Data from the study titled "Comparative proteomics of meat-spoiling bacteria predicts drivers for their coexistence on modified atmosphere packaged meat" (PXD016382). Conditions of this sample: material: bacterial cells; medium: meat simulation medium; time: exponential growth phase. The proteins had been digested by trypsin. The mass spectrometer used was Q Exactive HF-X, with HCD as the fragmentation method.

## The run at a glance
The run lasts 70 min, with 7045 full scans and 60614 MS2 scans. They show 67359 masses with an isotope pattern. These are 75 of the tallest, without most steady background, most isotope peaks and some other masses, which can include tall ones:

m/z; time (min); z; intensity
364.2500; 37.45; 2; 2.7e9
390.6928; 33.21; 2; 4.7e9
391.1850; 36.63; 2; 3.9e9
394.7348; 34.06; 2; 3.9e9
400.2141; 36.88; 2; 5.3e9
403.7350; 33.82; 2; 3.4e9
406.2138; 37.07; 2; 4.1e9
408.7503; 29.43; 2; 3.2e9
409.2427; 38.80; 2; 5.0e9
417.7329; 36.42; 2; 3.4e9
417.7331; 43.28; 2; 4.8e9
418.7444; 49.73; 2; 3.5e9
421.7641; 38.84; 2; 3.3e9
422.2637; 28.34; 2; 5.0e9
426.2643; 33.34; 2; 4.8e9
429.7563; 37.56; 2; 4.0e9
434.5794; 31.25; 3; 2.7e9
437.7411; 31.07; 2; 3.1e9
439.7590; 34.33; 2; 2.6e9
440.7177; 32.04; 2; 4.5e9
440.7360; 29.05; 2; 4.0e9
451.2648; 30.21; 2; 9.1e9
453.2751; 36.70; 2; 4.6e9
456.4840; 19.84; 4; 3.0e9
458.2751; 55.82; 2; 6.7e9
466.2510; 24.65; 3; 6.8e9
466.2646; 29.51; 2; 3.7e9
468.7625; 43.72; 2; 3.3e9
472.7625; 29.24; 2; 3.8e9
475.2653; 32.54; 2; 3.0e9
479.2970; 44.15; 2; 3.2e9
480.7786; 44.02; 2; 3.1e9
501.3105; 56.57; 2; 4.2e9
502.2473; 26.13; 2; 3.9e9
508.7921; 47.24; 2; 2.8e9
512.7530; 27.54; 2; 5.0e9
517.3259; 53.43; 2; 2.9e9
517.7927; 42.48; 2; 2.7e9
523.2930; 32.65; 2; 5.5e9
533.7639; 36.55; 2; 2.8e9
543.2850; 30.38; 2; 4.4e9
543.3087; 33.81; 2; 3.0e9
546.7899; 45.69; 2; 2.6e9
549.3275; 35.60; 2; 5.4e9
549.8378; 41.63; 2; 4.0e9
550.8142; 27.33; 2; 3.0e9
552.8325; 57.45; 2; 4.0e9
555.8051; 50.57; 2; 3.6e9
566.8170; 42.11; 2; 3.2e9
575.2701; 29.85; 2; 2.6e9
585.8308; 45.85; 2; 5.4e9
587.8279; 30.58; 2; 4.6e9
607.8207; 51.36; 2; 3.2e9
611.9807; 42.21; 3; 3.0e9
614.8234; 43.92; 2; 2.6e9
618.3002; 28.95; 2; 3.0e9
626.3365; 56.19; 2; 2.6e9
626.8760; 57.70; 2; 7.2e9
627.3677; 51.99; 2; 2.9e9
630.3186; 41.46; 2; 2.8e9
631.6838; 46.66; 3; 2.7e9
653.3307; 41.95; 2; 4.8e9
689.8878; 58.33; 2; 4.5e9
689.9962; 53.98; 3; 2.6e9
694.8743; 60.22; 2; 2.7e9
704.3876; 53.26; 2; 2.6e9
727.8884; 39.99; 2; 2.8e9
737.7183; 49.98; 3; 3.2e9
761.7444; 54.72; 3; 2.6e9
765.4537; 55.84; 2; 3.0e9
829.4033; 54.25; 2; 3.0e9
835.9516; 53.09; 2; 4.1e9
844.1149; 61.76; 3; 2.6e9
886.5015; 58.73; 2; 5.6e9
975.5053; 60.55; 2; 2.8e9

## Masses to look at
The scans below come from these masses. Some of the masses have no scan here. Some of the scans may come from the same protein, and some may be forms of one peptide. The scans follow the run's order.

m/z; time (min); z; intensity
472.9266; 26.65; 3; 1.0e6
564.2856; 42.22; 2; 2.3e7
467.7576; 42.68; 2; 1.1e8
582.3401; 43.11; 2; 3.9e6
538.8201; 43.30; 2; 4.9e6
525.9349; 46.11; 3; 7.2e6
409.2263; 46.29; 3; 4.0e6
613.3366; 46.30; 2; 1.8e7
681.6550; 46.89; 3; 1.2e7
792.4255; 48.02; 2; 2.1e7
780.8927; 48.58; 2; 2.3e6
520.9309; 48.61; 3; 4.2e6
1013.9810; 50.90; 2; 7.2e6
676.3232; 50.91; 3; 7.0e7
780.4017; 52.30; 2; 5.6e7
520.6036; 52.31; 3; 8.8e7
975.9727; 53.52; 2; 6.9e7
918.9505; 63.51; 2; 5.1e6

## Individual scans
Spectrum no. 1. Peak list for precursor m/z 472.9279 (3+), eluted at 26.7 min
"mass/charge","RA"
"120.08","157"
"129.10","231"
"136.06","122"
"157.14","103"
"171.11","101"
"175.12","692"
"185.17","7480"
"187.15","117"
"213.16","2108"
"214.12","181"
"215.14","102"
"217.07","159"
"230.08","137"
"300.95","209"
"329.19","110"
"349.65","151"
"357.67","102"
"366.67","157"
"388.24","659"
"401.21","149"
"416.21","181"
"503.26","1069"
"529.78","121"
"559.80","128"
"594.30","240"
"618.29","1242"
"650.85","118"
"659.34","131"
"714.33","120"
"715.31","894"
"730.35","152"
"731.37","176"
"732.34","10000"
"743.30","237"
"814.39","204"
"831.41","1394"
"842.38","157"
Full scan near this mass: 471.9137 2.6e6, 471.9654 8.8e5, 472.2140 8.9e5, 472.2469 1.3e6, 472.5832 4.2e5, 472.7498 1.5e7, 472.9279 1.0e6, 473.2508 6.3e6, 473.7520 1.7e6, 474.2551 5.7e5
Ranking:
* VAQTTGKN(deam)NIVDR, probability 45%
* VAQTTGKNN(deam)IVDR, probability 20%
Same sequence; the site is what is uncertain.
From: Deoxyadenosine kinase / Deoxyguanosine kinase (C122C_1505, A0A9Q3SWU2), if the peptide is right
Annotated peaks under the best match: [(175.12, "y1"), (731.37, "y6"), (401.21, "b8++"), (659.34, "y12++"), (559.80, "y10++"), (357.67, "y6-NH3++"), (171.11, "b2")]

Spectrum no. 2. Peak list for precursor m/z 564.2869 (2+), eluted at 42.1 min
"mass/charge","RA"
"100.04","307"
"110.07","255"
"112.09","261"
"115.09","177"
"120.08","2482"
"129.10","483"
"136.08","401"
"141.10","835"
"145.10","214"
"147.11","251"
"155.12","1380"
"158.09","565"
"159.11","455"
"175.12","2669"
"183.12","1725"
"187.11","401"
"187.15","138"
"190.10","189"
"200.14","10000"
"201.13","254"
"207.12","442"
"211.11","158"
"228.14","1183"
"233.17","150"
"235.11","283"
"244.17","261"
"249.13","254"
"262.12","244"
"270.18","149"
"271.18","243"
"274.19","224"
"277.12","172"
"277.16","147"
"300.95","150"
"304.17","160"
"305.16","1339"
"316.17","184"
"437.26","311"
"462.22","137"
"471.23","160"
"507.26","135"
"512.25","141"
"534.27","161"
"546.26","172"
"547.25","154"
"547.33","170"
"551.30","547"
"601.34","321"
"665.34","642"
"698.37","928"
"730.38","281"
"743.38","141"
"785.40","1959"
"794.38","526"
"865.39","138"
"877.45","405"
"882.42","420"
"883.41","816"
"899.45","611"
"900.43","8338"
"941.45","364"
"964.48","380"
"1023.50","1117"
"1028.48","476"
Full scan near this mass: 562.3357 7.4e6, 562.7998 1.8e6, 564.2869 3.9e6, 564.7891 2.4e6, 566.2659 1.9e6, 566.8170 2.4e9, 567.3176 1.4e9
Ranking:
* VSFETM(ox)LER, probability 90%
From: Deoxyadenosine kinase / Deoxyguanosine kinase (C122C_1505, A0A9Q3SWU2)
Annotated peaks: [(175.12, "y1"), (120.08, "Imm-F"), (665.34, "y5"), (158.09, "y1-NH3"), (794.38, "y6"), (1028.48, "y8"), (159.11, "a2"), (877.45, "y7-CH4SO"), (187.11, "b2"), (964.48, "y8-CH4SO"), (941.45, "y7"), (601.34, "y5-CH4SO"), (730.38, "y6-CH4SO"), (112.09, "Imm-R-NH3"), (316.17, "b3-H2O"), (546.26, "b5-H2O"), (471.23, "y7++"), (304.17, "y2"), (462.22, "y7-H2O++")]
Another precursor seems to contribute: NINSFNYVR (2+), giving b2 228.14, y2 274.19, y3 437.26, y4 551.30, y5 698.37, y6 785.40, y7 899.45

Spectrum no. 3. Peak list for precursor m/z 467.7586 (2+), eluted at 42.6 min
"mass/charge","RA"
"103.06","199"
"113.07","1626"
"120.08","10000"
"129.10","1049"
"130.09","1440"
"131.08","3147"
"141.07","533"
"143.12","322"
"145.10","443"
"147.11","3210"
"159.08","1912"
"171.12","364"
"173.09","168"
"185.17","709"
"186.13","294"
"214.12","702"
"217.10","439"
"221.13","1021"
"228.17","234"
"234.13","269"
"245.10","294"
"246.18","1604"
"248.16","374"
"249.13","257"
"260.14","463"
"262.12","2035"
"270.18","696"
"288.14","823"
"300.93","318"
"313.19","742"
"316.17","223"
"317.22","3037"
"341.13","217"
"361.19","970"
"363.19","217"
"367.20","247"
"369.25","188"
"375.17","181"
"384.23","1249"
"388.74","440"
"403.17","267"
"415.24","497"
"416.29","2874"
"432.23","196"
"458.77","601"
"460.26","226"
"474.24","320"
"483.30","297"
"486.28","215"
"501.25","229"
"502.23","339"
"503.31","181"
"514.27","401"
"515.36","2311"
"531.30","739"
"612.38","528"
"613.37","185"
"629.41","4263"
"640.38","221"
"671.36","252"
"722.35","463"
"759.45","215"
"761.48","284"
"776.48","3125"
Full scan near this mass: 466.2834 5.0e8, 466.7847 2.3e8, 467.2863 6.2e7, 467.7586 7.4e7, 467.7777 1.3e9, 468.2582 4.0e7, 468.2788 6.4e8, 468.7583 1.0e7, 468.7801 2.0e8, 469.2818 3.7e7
Ranking:
* VLDMIDTK, probability 30%
From: Deoxyadenosine kinase / Deoxyguanosine kinase (C122C_1505, A0A9Q3SWU2), if the peptide is right
Annotated peaks: [(147.11, "y1"), (130.09, "y1-NH3"), (185.17, "a2"), (722.35, "y6"), (248.16, "y2"), (363.19, "y3")]

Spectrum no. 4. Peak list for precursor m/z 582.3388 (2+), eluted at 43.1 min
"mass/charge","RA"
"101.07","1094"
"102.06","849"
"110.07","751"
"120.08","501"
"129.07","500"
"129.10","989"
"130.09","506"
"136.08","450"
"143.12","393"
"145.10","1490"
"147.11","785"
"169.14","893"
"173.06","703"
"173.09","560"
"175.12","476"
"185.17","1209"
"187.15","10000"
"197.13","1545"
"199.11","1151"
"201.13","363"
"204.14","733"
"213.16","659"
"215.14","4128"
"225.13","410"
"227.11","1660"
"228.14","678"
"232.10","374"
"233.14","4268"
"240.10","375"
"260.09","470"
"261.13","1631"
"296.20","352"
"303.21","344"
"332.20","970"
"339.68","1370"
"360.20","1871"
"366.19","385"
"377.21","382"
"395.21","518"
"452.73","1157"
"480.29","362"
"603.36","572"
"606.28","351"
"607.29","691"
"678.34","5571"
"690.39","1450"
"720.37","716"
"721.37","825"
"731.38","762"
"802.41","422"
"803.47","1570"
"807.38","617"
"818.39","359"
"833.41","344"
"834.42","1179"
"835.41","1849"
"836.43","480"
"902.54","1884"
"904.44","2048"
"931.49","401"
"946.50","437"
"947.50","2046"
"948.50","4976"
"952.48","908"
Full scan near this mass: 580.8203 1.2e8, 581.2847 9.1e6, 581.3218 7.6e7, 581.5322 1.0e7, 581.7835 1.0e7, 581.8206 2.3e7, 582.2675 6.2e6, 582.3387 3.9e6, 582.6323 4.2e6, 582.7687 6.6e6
Ranking:
* M(ox)IVLSGTIGAGK with an M+1 precursor, probability 99%
From: Deoxyadenosine kinase / Deoxyguanosine kinase (C122C_1505, A0A9Q3SWU2)
Annotated peaks: [(233.14, "a2"), (902.54, "y10"), (360.20, "b3"), (261.13, "b2"), (803.47, "y9"), (197.13, "b2-CH4SO"), (690.39, "y8"), (129.10, "y1-H2O"), (332.20, "y4"), (147.11, "y1"), (204.14, "y2"), (603.36, "y7"), (130.09, "y1-NH3"), (296.20, "b3-CH4SO")]

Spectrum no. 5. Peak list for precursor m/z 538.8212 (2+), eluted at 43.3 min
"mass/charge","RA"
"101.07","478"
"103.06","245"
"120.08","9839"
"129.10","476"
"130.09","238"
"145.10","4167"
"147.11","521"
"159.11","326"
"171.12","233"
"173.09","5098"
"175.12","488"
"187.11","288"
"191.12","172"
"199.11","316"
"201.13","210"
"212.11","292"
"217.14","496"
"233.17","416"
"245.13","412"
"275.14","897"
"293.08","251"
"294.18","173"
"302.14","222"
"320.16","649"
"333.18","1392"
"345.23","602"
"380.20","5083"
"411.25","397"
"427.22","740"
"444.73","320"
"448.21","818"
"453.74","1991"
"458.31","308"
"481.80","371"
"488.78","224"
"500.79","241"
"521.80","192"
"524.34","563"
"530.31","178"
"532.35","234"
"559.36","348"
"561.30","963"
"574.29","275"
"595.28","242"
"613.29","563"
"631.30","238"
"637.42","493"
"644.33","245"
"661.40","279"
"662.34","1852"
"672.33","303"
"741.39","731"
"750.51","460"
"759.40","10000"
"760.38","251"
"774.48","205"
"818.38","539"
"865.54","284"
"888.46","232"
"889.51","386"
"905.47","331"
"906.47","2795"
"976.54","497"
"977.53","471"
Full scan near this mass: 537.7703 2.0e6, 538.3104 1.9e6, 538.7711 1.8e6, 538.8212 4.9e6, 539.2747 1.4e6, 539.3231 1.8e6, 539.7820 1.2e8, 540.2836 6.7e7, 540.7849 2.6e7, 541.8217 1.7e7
Ranking:
* NPDLLIHVR, probability 90%
From: Deoxyadenosine kinase / Deoxyguanosine kinase (C122C_1505, A0A9Q3SWU2)
Annotated peaks: [(524.34, "y4"), (637.42, "y5"), (175.12, "y1"), (750.51, "y6"), (411.25, "y3"), (481.80, "y8++"), (212.11, "b2"), (865.54, "y7"), (530.31, "p-NH3++")]

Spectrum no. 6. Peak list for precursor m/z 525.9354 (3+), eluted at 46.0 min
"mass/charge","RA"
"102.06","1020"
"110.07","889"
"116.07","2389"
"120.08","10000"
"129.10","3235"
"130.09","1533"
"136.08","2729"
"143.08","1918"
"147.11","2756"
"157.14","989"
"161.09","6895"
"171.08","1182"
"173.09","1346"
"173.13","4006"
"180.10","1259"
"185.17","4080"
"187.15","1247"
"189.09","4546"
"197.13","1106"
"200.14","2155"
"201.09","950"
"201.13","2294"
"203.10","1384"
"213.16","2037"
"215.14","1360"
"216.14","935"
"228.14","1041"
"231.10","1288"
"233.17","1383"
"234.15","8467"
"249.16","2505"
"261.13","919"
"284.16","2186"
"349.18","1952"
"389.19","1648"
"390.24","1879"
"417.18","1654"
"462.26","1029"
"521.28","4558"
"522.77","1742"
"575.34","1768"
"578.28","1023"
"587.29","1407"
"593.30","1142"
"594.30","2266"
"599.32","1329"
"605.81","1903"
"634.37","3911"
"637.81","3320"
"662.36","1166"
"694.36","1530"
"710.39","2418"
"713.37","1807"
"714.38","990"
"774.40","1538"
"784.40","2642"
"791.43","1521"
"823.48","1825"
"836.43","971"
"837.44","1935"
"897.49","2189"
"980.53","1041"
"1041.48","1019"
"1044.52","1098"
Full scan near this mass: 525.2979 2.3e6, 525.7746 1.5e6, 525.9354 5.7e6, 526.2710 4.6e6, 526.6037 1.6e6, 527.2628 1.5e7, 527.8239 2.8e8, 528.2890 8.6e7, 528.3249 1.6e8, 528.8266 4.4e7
Ranking:
* TSLTEM(ox)LANHLDSK, probability 99%
From: Deoxyadenosine kinase / Deoxyguanosine kinase (C122C_1505, A0A9Q3SWU2)
Annotated peaks: [(234.15, "y2"), (161.09, "a2"), (189.09, "b2"), (637.81, "y11++"), (129.10, "y1-H2O"), (147.11, "y1"), (784.40, "y7"), (897.49, "y8"), (284.16, "b3-H2O"), (349.18, "y3"), (605.81, "y11-CH4SO++"), (713.37, "y6"), (522.77, "y9++"), (130.09, "y1-NH3"), (694.36, "y12++"), (587.29, "y10++"), (599.32, "y5"), (171.08, "b2-H2O"), (662.36, "y12-CH4SO++"), (1044.52, "y9"), (980.53, "y9-CH4SO"), (462.26, "y4"), (578.28, "y10-H2O++"), (102.06, "Imm-E"), (216.14, "y2-H2O"), (110.07, "Imm-H")]

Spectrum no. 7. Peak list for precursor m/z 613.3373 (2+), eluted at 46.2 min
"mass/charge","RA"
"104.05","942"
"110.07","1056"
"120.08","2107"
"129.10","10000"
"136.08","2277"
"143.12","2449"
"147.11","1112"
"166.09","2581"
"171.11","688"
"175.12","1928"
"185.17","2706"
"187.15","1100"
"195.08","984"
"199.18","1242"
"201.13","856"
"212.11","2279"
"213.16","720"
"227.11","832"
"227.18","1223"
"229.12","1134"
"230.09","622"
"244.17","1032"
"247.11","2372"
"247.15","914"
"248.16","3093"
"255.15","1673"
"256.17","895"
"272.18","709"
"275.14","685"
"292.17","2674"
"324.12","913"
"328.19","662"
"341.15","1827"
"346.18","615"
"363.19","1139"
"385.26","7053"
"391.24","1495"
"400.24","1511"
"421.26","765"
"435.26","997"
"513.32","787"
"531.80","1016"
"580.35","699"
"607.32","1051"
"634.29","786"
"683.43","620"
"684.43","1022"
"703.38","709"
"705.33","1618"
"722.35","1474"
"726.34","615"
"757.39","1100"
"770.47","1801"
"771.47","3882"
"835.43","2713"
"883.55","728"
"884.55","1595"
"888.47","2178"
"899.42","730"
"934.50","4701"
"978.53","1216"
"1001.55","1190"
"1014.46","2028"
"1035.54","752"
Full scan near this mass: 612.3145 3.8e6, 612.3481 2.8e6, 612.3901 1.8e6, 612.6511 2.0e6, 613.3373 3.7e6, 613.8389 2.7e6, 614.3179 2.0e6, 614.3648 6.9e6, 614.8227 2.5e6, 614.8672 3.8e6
Ranking:
* YKVLDMIDTK, probability 99%
From: Deoxyadenosine kinase / Deoxyguanosine kinase (C122C_1505, A0A9Q3SWU2)
Annotated peaks: [(129.10, "y1-H2O"), (934.50, "y8"), (248.16, "y2"), (835.43, "y7"), (292.17, "b2"), (136.08, "Imm-Y"), (705.33, "y6-NH3"), (391.24, "b3"), (722.35, "y6"), (363.19, "y3"), (147.11, "y1"), (607.32, "y5"), (531.80, "y9++"), (104.05, "Imm-M"), (275.14, "b2-NH3"), (328.19, "int(VLD)")]

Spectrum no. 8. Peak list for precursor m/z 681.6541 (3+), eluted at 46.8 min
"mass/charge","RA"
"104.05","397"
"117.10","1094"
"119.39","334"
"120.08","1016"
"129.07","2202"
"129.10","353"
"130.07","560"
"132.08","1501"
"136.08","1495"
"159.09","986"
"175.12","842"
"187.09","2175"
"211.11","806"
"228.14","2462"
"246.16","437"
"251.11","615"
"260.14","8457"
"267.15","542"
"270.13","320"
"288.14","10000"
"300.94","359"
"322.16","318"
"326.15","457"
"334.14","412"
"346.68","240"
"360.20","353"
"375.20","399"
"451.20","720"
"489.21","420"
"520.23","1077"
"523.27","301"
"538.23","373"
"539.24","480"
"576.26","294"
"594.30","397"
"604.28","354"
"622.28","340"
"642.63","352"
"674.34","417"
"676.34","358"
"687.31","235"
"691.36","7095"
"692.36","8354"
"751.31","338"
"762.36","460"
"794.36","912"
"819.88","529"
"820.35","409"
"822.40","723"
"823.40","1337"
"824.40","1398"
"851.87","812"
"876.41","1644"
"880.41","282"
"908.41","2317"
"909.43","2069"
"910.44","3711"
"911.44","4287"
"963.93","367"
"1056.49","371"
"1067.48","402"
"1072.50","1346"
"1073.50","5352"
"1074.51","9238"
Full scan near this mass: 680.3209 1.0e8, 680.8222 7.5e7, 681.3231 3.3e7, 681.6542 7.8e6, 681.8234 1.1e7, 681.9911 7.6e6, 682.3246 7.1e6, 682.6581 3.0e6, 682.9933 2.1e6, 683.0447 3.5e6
Ranking:
* VQIDGDRFDFVM(ox)NDEAR, probability 90%
From: Deoxyadenosine kinase / Deoxyguanosine kinase (C122C_1505, A0A9Q3SWU2)
Annotated peaks: [(228.14, "b2"), (908.41, "y15++"), (876.41, "y15-CH4SO++"), (120.08, "Imm-F"), (794.36, "y13++"), (175.12, "y1"), (851.87, "y14++"), (211.11, "b2-NH3"), (819.88, "y14-CH4SO++"), (762.36, "y13-CH4SO++"), (246.16, "y2"), (375.20, "y3"), (104.05, "Imm-M"), (963.93, "y16-NH3++"), (604.28, "y5"), (751.31, "y6"), (687.31, "y6-CH4SO")]
Another precursor seems to contribute: TWYSMPAYANR (2+), giving b2 288.14, y3 360.20, b3 451.20, y4 523.27, b4 538.23, y6 691.36, y7 822.40, y9 1072.50

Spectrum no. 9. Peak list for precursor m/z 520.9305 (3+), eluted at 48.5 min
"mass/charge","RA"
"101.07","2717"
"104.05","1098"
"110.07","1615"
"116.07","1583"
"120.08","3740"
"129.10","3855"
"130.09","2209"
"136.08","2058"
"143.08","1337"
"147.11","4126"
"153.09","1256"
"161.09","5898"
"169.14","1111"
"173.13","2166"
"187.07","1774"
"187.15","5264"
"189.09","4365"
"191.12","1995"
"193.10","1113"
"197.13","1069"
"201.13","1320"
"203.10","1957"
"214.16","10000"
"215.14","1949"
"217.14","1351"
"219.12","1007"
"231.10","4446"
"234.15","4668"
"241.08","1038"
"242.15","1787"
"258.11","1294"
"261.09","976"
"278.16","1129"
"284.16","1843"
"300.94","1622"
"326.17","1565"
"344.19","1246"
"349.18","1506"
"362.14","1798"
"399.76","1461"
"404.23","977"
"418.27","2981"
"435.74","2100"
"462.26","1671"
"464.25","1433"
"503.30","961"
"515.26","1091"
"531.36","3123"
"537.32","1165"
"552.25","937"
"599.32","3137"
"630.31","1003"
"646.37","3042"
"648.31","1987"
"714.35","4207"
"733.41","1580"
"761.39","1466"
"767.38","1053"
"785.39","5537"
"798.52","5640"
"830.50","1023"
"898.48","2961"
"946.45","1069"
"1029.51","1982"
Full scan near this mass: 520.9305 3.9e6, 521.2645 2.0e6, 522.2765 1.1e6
Relative to scan 6, the neutral mass is about 15.01 Da lighter. The peaks in common include that scan's b2, y1, y2, y3, y4 and y5. Moved by the same mass, divided by the ion's charge: scan 6's y9 to 1029.51, y9++ to 515.26, y11++ to 630.31.
Ranking:
* TSLTEMLAN(deam)HLDSK, probability 99%
From: Deoxyadenosine kinase / Deoxyguanosine kinase (C122C_1505, A0A9Q3SWU2)
Annotated peaks: [(161.09, "a2"), (785.39, "y7"), (234.15, "y2"), (189.09, "b2"), (714.35, "y6"), (147.11, "y1"), (129.10, "y1-H2O"), (599.32, "y5"), (898.48, "y8"), (130.09, "y1-NH3"), (1029.51, "y9"), (284.16, "b3-H2O"), (362.14, "int(TEM)"), (462.26, "y4"), (110.07, "Imm-H"), (326.17, "int(LTE-H2O)"), (349.18, "y3"), (344.19, "int(LTE)"), (104.05, "Imm-M"), (515.26, "y9++"), (767.38, "y7-H2O"), (630.31, "y11++")]

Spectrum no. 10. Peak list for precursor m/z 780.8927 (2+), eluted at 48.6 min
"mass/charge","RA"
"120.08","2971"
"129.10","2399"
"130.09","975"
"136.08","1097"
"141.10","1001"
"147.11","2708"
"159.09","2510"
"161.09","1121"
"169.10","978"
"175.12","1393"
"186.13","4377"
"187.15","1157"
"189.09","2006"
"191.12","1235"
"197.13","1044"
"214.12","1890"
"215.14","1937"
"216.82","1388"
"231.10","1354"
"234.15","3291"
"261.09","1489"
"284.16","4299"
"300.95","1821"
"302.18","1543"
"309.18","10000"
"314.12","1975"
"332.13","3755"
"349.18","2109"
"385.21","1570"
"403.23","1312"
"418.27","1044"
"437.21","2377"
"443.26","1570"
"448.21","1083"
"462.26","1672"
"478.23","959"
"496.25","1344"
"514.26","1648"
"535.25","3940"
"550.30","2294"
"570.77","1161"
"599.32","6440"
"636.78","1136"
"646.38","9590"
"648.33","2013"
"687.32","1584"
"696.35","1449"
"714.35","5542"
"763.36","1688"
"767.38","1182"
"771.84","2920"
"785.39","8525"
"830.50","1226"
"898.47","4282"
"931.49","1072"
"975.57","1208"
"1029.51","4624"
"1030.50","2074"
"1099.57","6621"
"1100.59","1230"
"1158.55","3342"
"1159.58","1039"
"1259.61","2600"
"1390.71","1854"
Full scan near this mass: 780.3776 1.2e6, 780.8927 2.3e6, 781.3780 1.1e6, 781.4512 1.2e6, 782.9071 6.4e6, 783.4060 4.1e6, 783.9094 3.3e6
The same neutral mass as scan 9, in a different charge state and at about the same time. Shared peaks include scan 9's y2, y3, y4, y5, y6, y7, y8 and y9.
Ranking:
* TSLTEMLAN(deam)HLDSK, probability 99%
From: Deoxyadenosine kinase / Deoxyguanosine kinase (C122C_1505, A0A9Q3SWU2)
Annotated peaks: [(785.39, "y7"), (599.32, "y5"), (714.35, "y6"), (1029.51, "y9"), (284.16, "b3-H2O"), (898.47, "y8"), (1158.55, "y10"), (234.15, "y2"), (147.11, "y1"), (1259.61, "y11"), (129.10, "y1-H2O"), (349.18, "y3"), (189.09, "b2"), (462.26, "y4"), (514.26, "b5-H2O"), (385.21, "b4-H2O"), (302.18, "b3"), (403.23, "b4"), (767.38, "y7-H2O"), (161.09, "a2"), (130.09, "y1-NH3")]

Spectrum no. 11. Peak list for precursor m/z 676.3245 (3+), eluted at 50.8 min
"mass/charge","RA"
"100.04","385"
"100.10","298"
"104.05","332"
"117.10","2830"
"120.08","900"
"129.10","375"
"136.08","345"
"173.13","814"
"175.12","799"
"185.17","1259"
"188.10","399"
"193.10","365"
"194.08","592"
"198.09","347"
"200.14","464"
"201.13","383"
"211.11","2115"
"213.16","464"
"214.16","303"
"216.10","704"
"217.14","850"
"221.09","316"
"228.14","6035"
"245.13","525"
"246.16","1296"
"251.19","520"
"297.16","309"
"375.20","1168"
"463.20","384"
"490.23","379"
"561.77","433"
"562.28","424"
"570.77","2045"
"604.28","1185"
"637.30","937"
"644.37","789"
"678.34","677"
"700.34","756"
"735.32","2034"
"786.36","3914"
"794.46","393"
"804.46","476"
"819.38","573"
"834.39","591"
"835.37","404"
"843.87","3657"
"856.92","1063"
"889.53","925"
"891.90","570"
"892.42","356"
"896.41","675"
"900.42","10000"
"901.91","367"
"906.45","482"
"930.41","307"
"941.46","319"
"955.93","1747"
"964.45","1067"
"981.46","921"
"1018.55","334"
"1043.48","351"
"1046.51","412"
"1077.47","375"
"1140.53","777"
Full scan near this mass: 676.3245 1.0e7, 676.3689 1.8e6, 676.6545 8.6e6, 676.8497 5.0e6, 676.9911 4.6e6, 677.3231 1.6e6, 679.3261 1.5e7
Relative to scan 8, this peptide measures about 15.99 Da lighter. Recurring here: that scan's b2, y1, y2, y3 and y5. Moved by the same mass, divided by the ion's charge: that scan's y6 to 735.32, y13++ to 786.36, y14++ to 843.87, y15++ to 900.42.
Ranking:
* VQIDGDRFDFVMNDEAR, probability 99%
From: Deoxyadenosine kinase / Deoxyguanosine kinase (C122C_1505, A0A9Q3SWU2)
Annotated peaks: [(900.42, "y15++"), (228.14, "b2"), (786.36, "y13++"), (843.87, "y14++"), (211.11, "b2-NH3"), (735.32, "y6"), (955.93, "y16-NH3++"), (246.16, "y2"), (604.28, "y5"), (375.20, "y3"), (964.45, "y16++"), (981.46, "y8"), (120.08, "Imm-F"), (175.12, "y1"), (700.34, "y11++"), (834.39, "y7"), (891.90, "y15-NH3++"), (200.14, "a2"), (1046.51, "b9"), (188.10, "y3++"), (490.23, "y4"), (104.05, "Imm-M")]

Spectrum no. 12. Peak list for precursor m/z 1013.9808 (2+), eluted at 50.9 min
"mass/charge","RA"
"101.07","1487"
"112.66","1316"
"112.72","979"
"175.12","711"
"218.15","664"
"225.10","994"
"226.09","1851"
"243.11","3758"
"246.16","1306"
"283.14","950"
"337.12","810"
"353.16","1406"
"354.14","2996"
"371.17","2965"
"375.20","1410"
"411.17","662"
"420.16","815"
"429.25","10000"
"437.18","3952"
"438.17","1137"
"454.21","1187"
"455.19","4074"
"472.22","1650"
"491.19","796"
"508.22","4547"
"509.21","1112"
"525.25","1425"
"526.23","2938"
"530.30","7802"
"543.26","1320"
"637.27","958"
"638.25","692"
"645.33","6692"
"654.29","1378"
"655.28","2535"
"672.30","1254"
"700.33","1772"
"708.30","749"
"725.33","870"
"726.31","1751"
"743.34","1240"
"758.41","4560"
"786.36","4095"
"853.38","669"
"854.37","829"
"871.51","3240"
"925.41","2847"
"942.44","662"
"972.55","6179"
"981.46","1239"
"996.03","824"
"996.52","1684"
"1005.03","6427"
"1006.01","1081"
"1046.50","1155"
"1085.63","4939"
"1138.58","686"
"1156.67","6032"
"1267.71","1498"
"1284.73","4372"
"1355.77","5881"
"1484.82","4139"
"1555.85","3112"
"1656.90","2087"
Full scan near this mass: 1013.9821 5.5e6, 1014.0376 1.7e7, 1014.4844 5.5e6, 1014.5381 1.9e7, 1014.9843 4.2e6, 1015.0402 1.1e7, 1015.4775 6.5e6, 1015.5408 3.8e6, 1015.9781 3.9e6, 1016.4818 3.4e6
Same neutral mass as scan 11, at another charge and at about the same time. Shared peaks include that scan's b9, y1, y2, y3, y8, y11++ and y13++.
Ranking:
* VQIDGDRFDFVMNDEAR, probability 90%
From: Deoxyadenosine kinase / Deoxyguanosine kinase (C122C_1505, A0A9Q3SWU2)
Annotated peaks: [(786.36, "y13++"), (700.33, "y11++"), (472.22, "y4-H2O"), (101.07, "Imm-Q"), (375.20, "y3"), (246.16, "y2"), (981.46, "y8"), (1046.50, "b9"), (175.12, "y1")]

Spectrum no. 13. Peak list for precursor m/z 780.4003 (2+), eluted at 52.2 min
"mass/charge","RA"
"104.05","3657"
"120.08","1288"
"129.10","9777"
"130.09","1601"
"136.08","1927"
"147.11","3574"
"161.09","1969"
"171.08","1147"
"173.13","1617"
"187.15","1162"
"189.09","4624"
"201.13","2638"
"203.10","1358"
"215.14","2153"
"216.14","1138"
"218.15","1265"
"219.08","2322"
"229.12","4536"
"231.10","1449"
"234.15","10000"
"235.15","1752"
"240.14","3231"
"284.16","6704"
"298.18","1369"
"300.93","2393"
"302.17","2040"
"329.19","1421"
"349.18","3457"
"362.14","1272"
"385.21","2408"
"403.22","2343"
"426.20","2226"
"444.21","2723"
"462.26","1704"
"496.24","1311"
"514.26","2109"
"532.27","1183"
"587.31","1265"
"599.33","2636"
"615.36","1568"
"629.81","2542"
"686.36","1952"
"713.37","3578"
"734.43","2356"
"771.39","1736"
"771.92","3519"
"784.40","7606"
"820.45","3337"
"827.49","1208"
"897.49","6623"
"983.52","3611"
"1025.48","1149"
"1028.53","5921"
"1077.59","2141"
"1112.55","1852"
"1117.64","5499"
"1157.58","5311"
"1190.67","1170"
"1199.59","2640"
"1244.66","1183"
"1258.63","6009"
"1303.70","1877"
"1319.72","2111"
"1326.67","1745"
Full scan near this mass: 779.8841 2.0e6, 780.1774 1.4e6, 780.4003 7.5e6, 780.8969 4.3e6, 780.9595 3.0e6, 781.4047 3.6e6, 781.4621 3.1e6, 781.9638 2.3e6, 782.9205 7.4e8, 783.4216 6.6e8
Compared with scan 9, the neutral mass is about 0.98 Da lighter. Recurring here: that scan's b2, y1, y2, y3, y4 and y5. Shifted by that mass, divided by the ion's charge: that scan's y6 to 713.37, y7 to 784.40, y8 to 897.49, y9 to 1028.53, y11++ to 629.81.
Ranking:
* TSLTEMLANHLDSK, probability 99%
From: Deoxyadenosine kinase / Deoxyguanosine kinase (C122C_1505, A0A9Q3SWU2)
Annotated peaks: [(234.15, "y2"), (129.10, "y1-H2O"), (784.40, "y7"), (284.16, "b3-H2O"), (897.49, "y8"), (1258.63, "y11"), (1028.53, "y9"), (1157.58, "y10"), (189.09, "b2"), (229.12, "int(LD)"), (104.05, "Imm-M"), (713.37, "y6"), (147.11, "y1"), (349.18, "y3"), (201.13, "int(SL)"), (599.33, "y5"), (629.81, "y11++"), (385.21, "b4-H2O"), (403.22, "b4"), (215.14, "int(LT)"), (514.26, "b5-H2O"), (302.17, "b3"), (161.09, "a2"), (686.36, "y12++"), (1326.67, "b12"), (771.39, "p-H2O++"), (462.26, "y4"), (173.13, "int(SL-CO)"), (130.09, "y1-NH3"), (231.10, "int(TE)"), (203.10, "int(TE-CO)"), (362.14, "int(TEM)"), (532.27, "b5"), (187.15, "int(LT-CO)"), (171.08, "b2-H2O"), (216.14, "y2-H2O")]

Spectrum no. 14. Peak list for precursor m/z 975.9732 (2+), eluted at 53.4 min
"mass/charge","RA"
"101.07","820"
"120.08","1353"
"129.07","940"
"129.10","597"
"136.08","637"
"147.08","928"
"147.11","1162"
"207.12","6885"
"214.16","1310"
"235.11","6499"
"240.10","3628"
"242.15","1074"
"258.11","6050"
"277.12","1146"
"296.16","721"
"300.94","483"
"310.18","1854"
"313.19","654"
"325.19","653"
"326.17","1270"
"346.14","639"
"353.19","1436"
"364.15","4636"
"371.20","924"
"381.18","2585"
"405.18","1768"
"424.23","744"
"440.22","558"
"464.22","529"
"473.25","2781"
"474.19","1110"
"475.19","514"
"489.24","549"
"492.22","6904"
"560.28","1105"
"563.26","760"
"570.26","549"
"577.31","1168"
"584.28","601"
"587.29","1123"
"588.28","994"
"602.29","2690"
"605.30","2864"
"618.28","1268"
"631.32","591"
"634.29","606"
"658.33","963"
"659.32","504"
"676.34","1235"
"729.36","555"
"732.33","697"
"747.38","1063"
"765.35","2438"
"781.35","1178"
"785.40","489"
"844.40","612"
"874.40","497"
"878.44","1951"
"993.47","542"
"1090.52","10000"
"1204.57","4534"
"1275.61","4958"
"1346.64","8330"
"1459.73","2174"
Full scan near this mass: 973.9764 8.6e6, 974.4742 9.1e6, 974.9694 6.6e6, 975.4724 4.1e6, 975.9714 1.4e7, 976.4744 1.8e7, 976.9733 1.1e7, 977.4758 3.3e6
Ranking:
* SFEQIAANPDLYEYYK, probability 99%
From: Deoxyadenosine kinase / Deoxyguanosine kinase (C122C_1505, A0A9Q3SWU2)
Annotated peaks: [(1090.52, "y8"), (1346.64, "y11"), (492.22, "b4"), (207.12, "a2"), (235.11, "b2"), (258.11, "int(EQ)"), (1275.61, "y10"), (364.15, "b3"), (1204.57, "y9"), (240.10, "int(EQ-H2O)"), (605.30, "b5"), (473.25, "y3"), (602.29, "y4"), (765.35, "y5"), (1459.73, "y12"), (878.44, "y6"), (310.18, "y2"), (405.18, "int(FEQ)"), (353.19, "int(EQI-H2O)"), (120.08, "Imm-F"), (214.16, "int(QI-CO)"), (326.17, "int(PDL)"), (618.28, "int(PDLYE)"), (676.34, "b6"), (781.35, "int(PDLYEY)"), (577.31, "a5"), (147.11, "y1"), (277.12, "int(FE)"), (587.29, "b5-H2O"), (242.15, "int(QI)"), (747.38, "b7"), (588.28, "b5-NH3"), (658.33, "b6-H2O"), (371.20, "int(EQI)"), (101.07, "Imm-Q"), (313.19, "int(QIA)"), (346.14, "b3-H2O"), (136.08, "Imm-Y"), (844.40, "b8-NH3"), (584.28, "y4-H2O"), (129.10, "y1-H2O"), (440.22, "int(NPDL)"), (729.36, "b7-H2O"), (489.24, "int(PDLY)"), (993.47, "y7"), (464.22, "a4"), (475.19, "b4-NH3"), (785.40, "y13-H2O++")]

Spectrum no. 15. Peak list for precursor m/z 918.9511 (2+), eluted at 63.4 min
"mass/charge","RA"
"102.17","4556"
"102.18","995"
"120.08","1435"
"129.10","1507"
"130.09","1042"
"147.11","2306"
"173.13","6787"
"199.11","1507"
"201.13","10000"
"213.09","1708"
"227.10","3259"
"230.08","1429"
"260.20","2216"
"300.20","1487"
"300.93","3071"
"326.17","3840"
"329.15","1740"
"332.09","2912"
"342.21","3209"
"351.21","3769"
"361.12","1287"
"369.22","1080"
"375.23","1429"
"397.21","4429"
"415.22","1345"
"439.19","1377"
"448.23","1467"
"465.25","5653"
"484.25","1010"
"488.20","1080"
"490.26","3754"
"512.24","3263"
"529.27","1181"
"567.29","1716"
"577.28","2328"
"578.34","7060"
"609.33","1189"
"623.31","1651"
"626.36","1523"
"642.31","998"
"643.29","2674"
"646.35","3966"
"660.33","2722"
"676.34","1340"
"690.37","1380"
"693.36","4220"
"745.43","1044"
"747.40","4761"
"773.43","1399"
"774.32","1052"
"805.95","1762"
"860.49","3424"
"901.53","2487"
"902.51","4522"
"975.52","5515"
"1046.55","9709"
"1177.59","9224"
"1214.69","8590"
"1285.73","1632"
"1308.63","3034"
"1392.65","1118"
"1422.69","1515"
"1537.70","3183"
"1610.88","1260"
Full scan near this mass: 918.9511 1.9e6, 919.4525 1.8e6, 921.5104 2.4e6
Ranking:
* SLVDNMMADITGVDDIK, probability 99%
From: Deoxyadenosine kinase / Deoxyguanosine kinase (C122C_1505, A0A9Q3SWU2)
Annotated peaks: [(201.13, "b2"), (1046.55, "y10"), (1177.59, "y11"), (173.13, "a2"), (975.52, "y9"), (747.40, "y7"), (397.21, "b4-H2O"), (646.35, "y6"), (490.26, "y4"), (860.49, "y8"), (512.24, "b5-NH3"), (1537.70, "y14"), (1308.63, "y12"), (643.29, "b6-NH3"), (147.11, "y1"), (260.20, "y2"), (329.15, "int(VDN)"), (1422.69, "y13"), (129.10, "y1-H2O"), (300.20, "b3"), (230.08, "int(DN)"), (375.23, "y3"), (415.22, "b4"), (361.12, "int(DNM)"), (529.27, "b5"), (774.32, "b7-NH3"), (130.09, "y1-NH3"), (642.31, "b6-H2O")]

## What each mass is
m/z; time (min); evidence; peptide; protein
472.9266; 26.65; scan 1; VAQTTGKN(deam)NIVDR (only a guess); Deoxyadenosine kinase / Deoxyguanosine kinase (A0A9Q3SWU2), if the peptide is right
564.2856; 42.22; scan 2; VSFETM(ox)LER; Deoxyadenosine kinase / Deoxyguanosine kinase (A0A9Q3SWU2)
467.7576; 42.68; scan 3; VLDMIDTK (only a guess); Deoxyadenosine kinase / Deoxyguanosine kinase (A0A9Q3SWU2), if the peptide is right
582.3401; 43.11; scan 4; M(ox)IVLSGTIGAGK with an M+1 precursor; Deoxyadenosine kinase / Deoxyguanosine kinase (A0A9Q3SWU2)
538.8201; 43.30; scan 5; NPDLLIHVR; Deoxyadenosine kinase / Deoxyguanosine kinase (A0A9Q3SWU2)
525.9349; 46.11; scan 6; TSLTEM(ox)LANHLDSK; Deoxyadenosine kinase / Deoxyguanosine kinase (A0A9Q3SWU2)
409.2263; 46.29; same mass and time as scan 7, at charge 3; YKVLDMIDTK; Deoxyadenosine kinase / Deoxyguanosine kinase (A0A9Q3SWU2)
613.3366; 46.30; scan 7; YKVLDMIDTK; Deoxyadenosine kinase / Deoxyguanosine kinase (A0A9Q3SWU2)
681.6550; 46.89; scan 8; VQIDGDRFDFVM(ox)NDEAR; Deoxyadenosine kinase / Deoxyguanosine kinase (A0A9Q3SWU2)
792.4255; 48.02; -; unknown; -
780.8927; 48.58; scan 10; TSLTEMLAN(deam)HLDSK; Deoxyadenosine kinase / Deoxyguanosine kinase (A0A9Q3SWU2)
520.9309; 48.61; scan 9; TSLTEMLAN(deam)HLDSK; Deoxyadenosine kinase / Deoxyguanosine kinase (A0A9Q3SWU2)
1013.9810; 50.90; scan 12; VQIDGDRFDFVMNDEAR; Deoxyadenosine kinase / Deoxyguanosine kinase (A0A9Q3SWU2)
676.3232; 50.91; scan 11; VQIDGDRFDFVMNDEAR; Deoxyadenosine kinase / Deoxyguanosine kinase (A0A9Q3SWU2)
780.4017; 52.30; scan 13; TSLTEMLANHLDSK; Deoxyadenosine kinase / Deoxyguanosine kinase (A0A9Q3SWU2)
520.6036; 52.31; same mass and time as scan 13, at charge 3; TSLTEMLANHLDSK; Deoxyadenosine kinase / Deoxyguanosine kinase (A0A9Q3SWU2)
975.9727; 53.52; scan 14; SFEQIAANPDLYEYYK; Deoxyadenosine kinase / Deoxyguanosine kinase (A0A9Q3SWU2)
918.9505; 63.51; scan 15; SLVDNMMADITGVDDIK; Deoxyadenosine kinase / Deoxyguanosine kinase (A0A9Q3SWU2)

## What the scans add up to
- Scans 2, 4, 5, 6, 7, 8, 9, 10, 11, 12, 13, 14 and 15: 8 peptides of Deoxyadenosine kinase / Deoxyguanosine kinase (C122C_1505, A0A9Q3SWU2). These scans cover residues 1-26, 106-140, 147-162 and 181-207 of its 214 residues. Scans 1 and 3 may belong here too.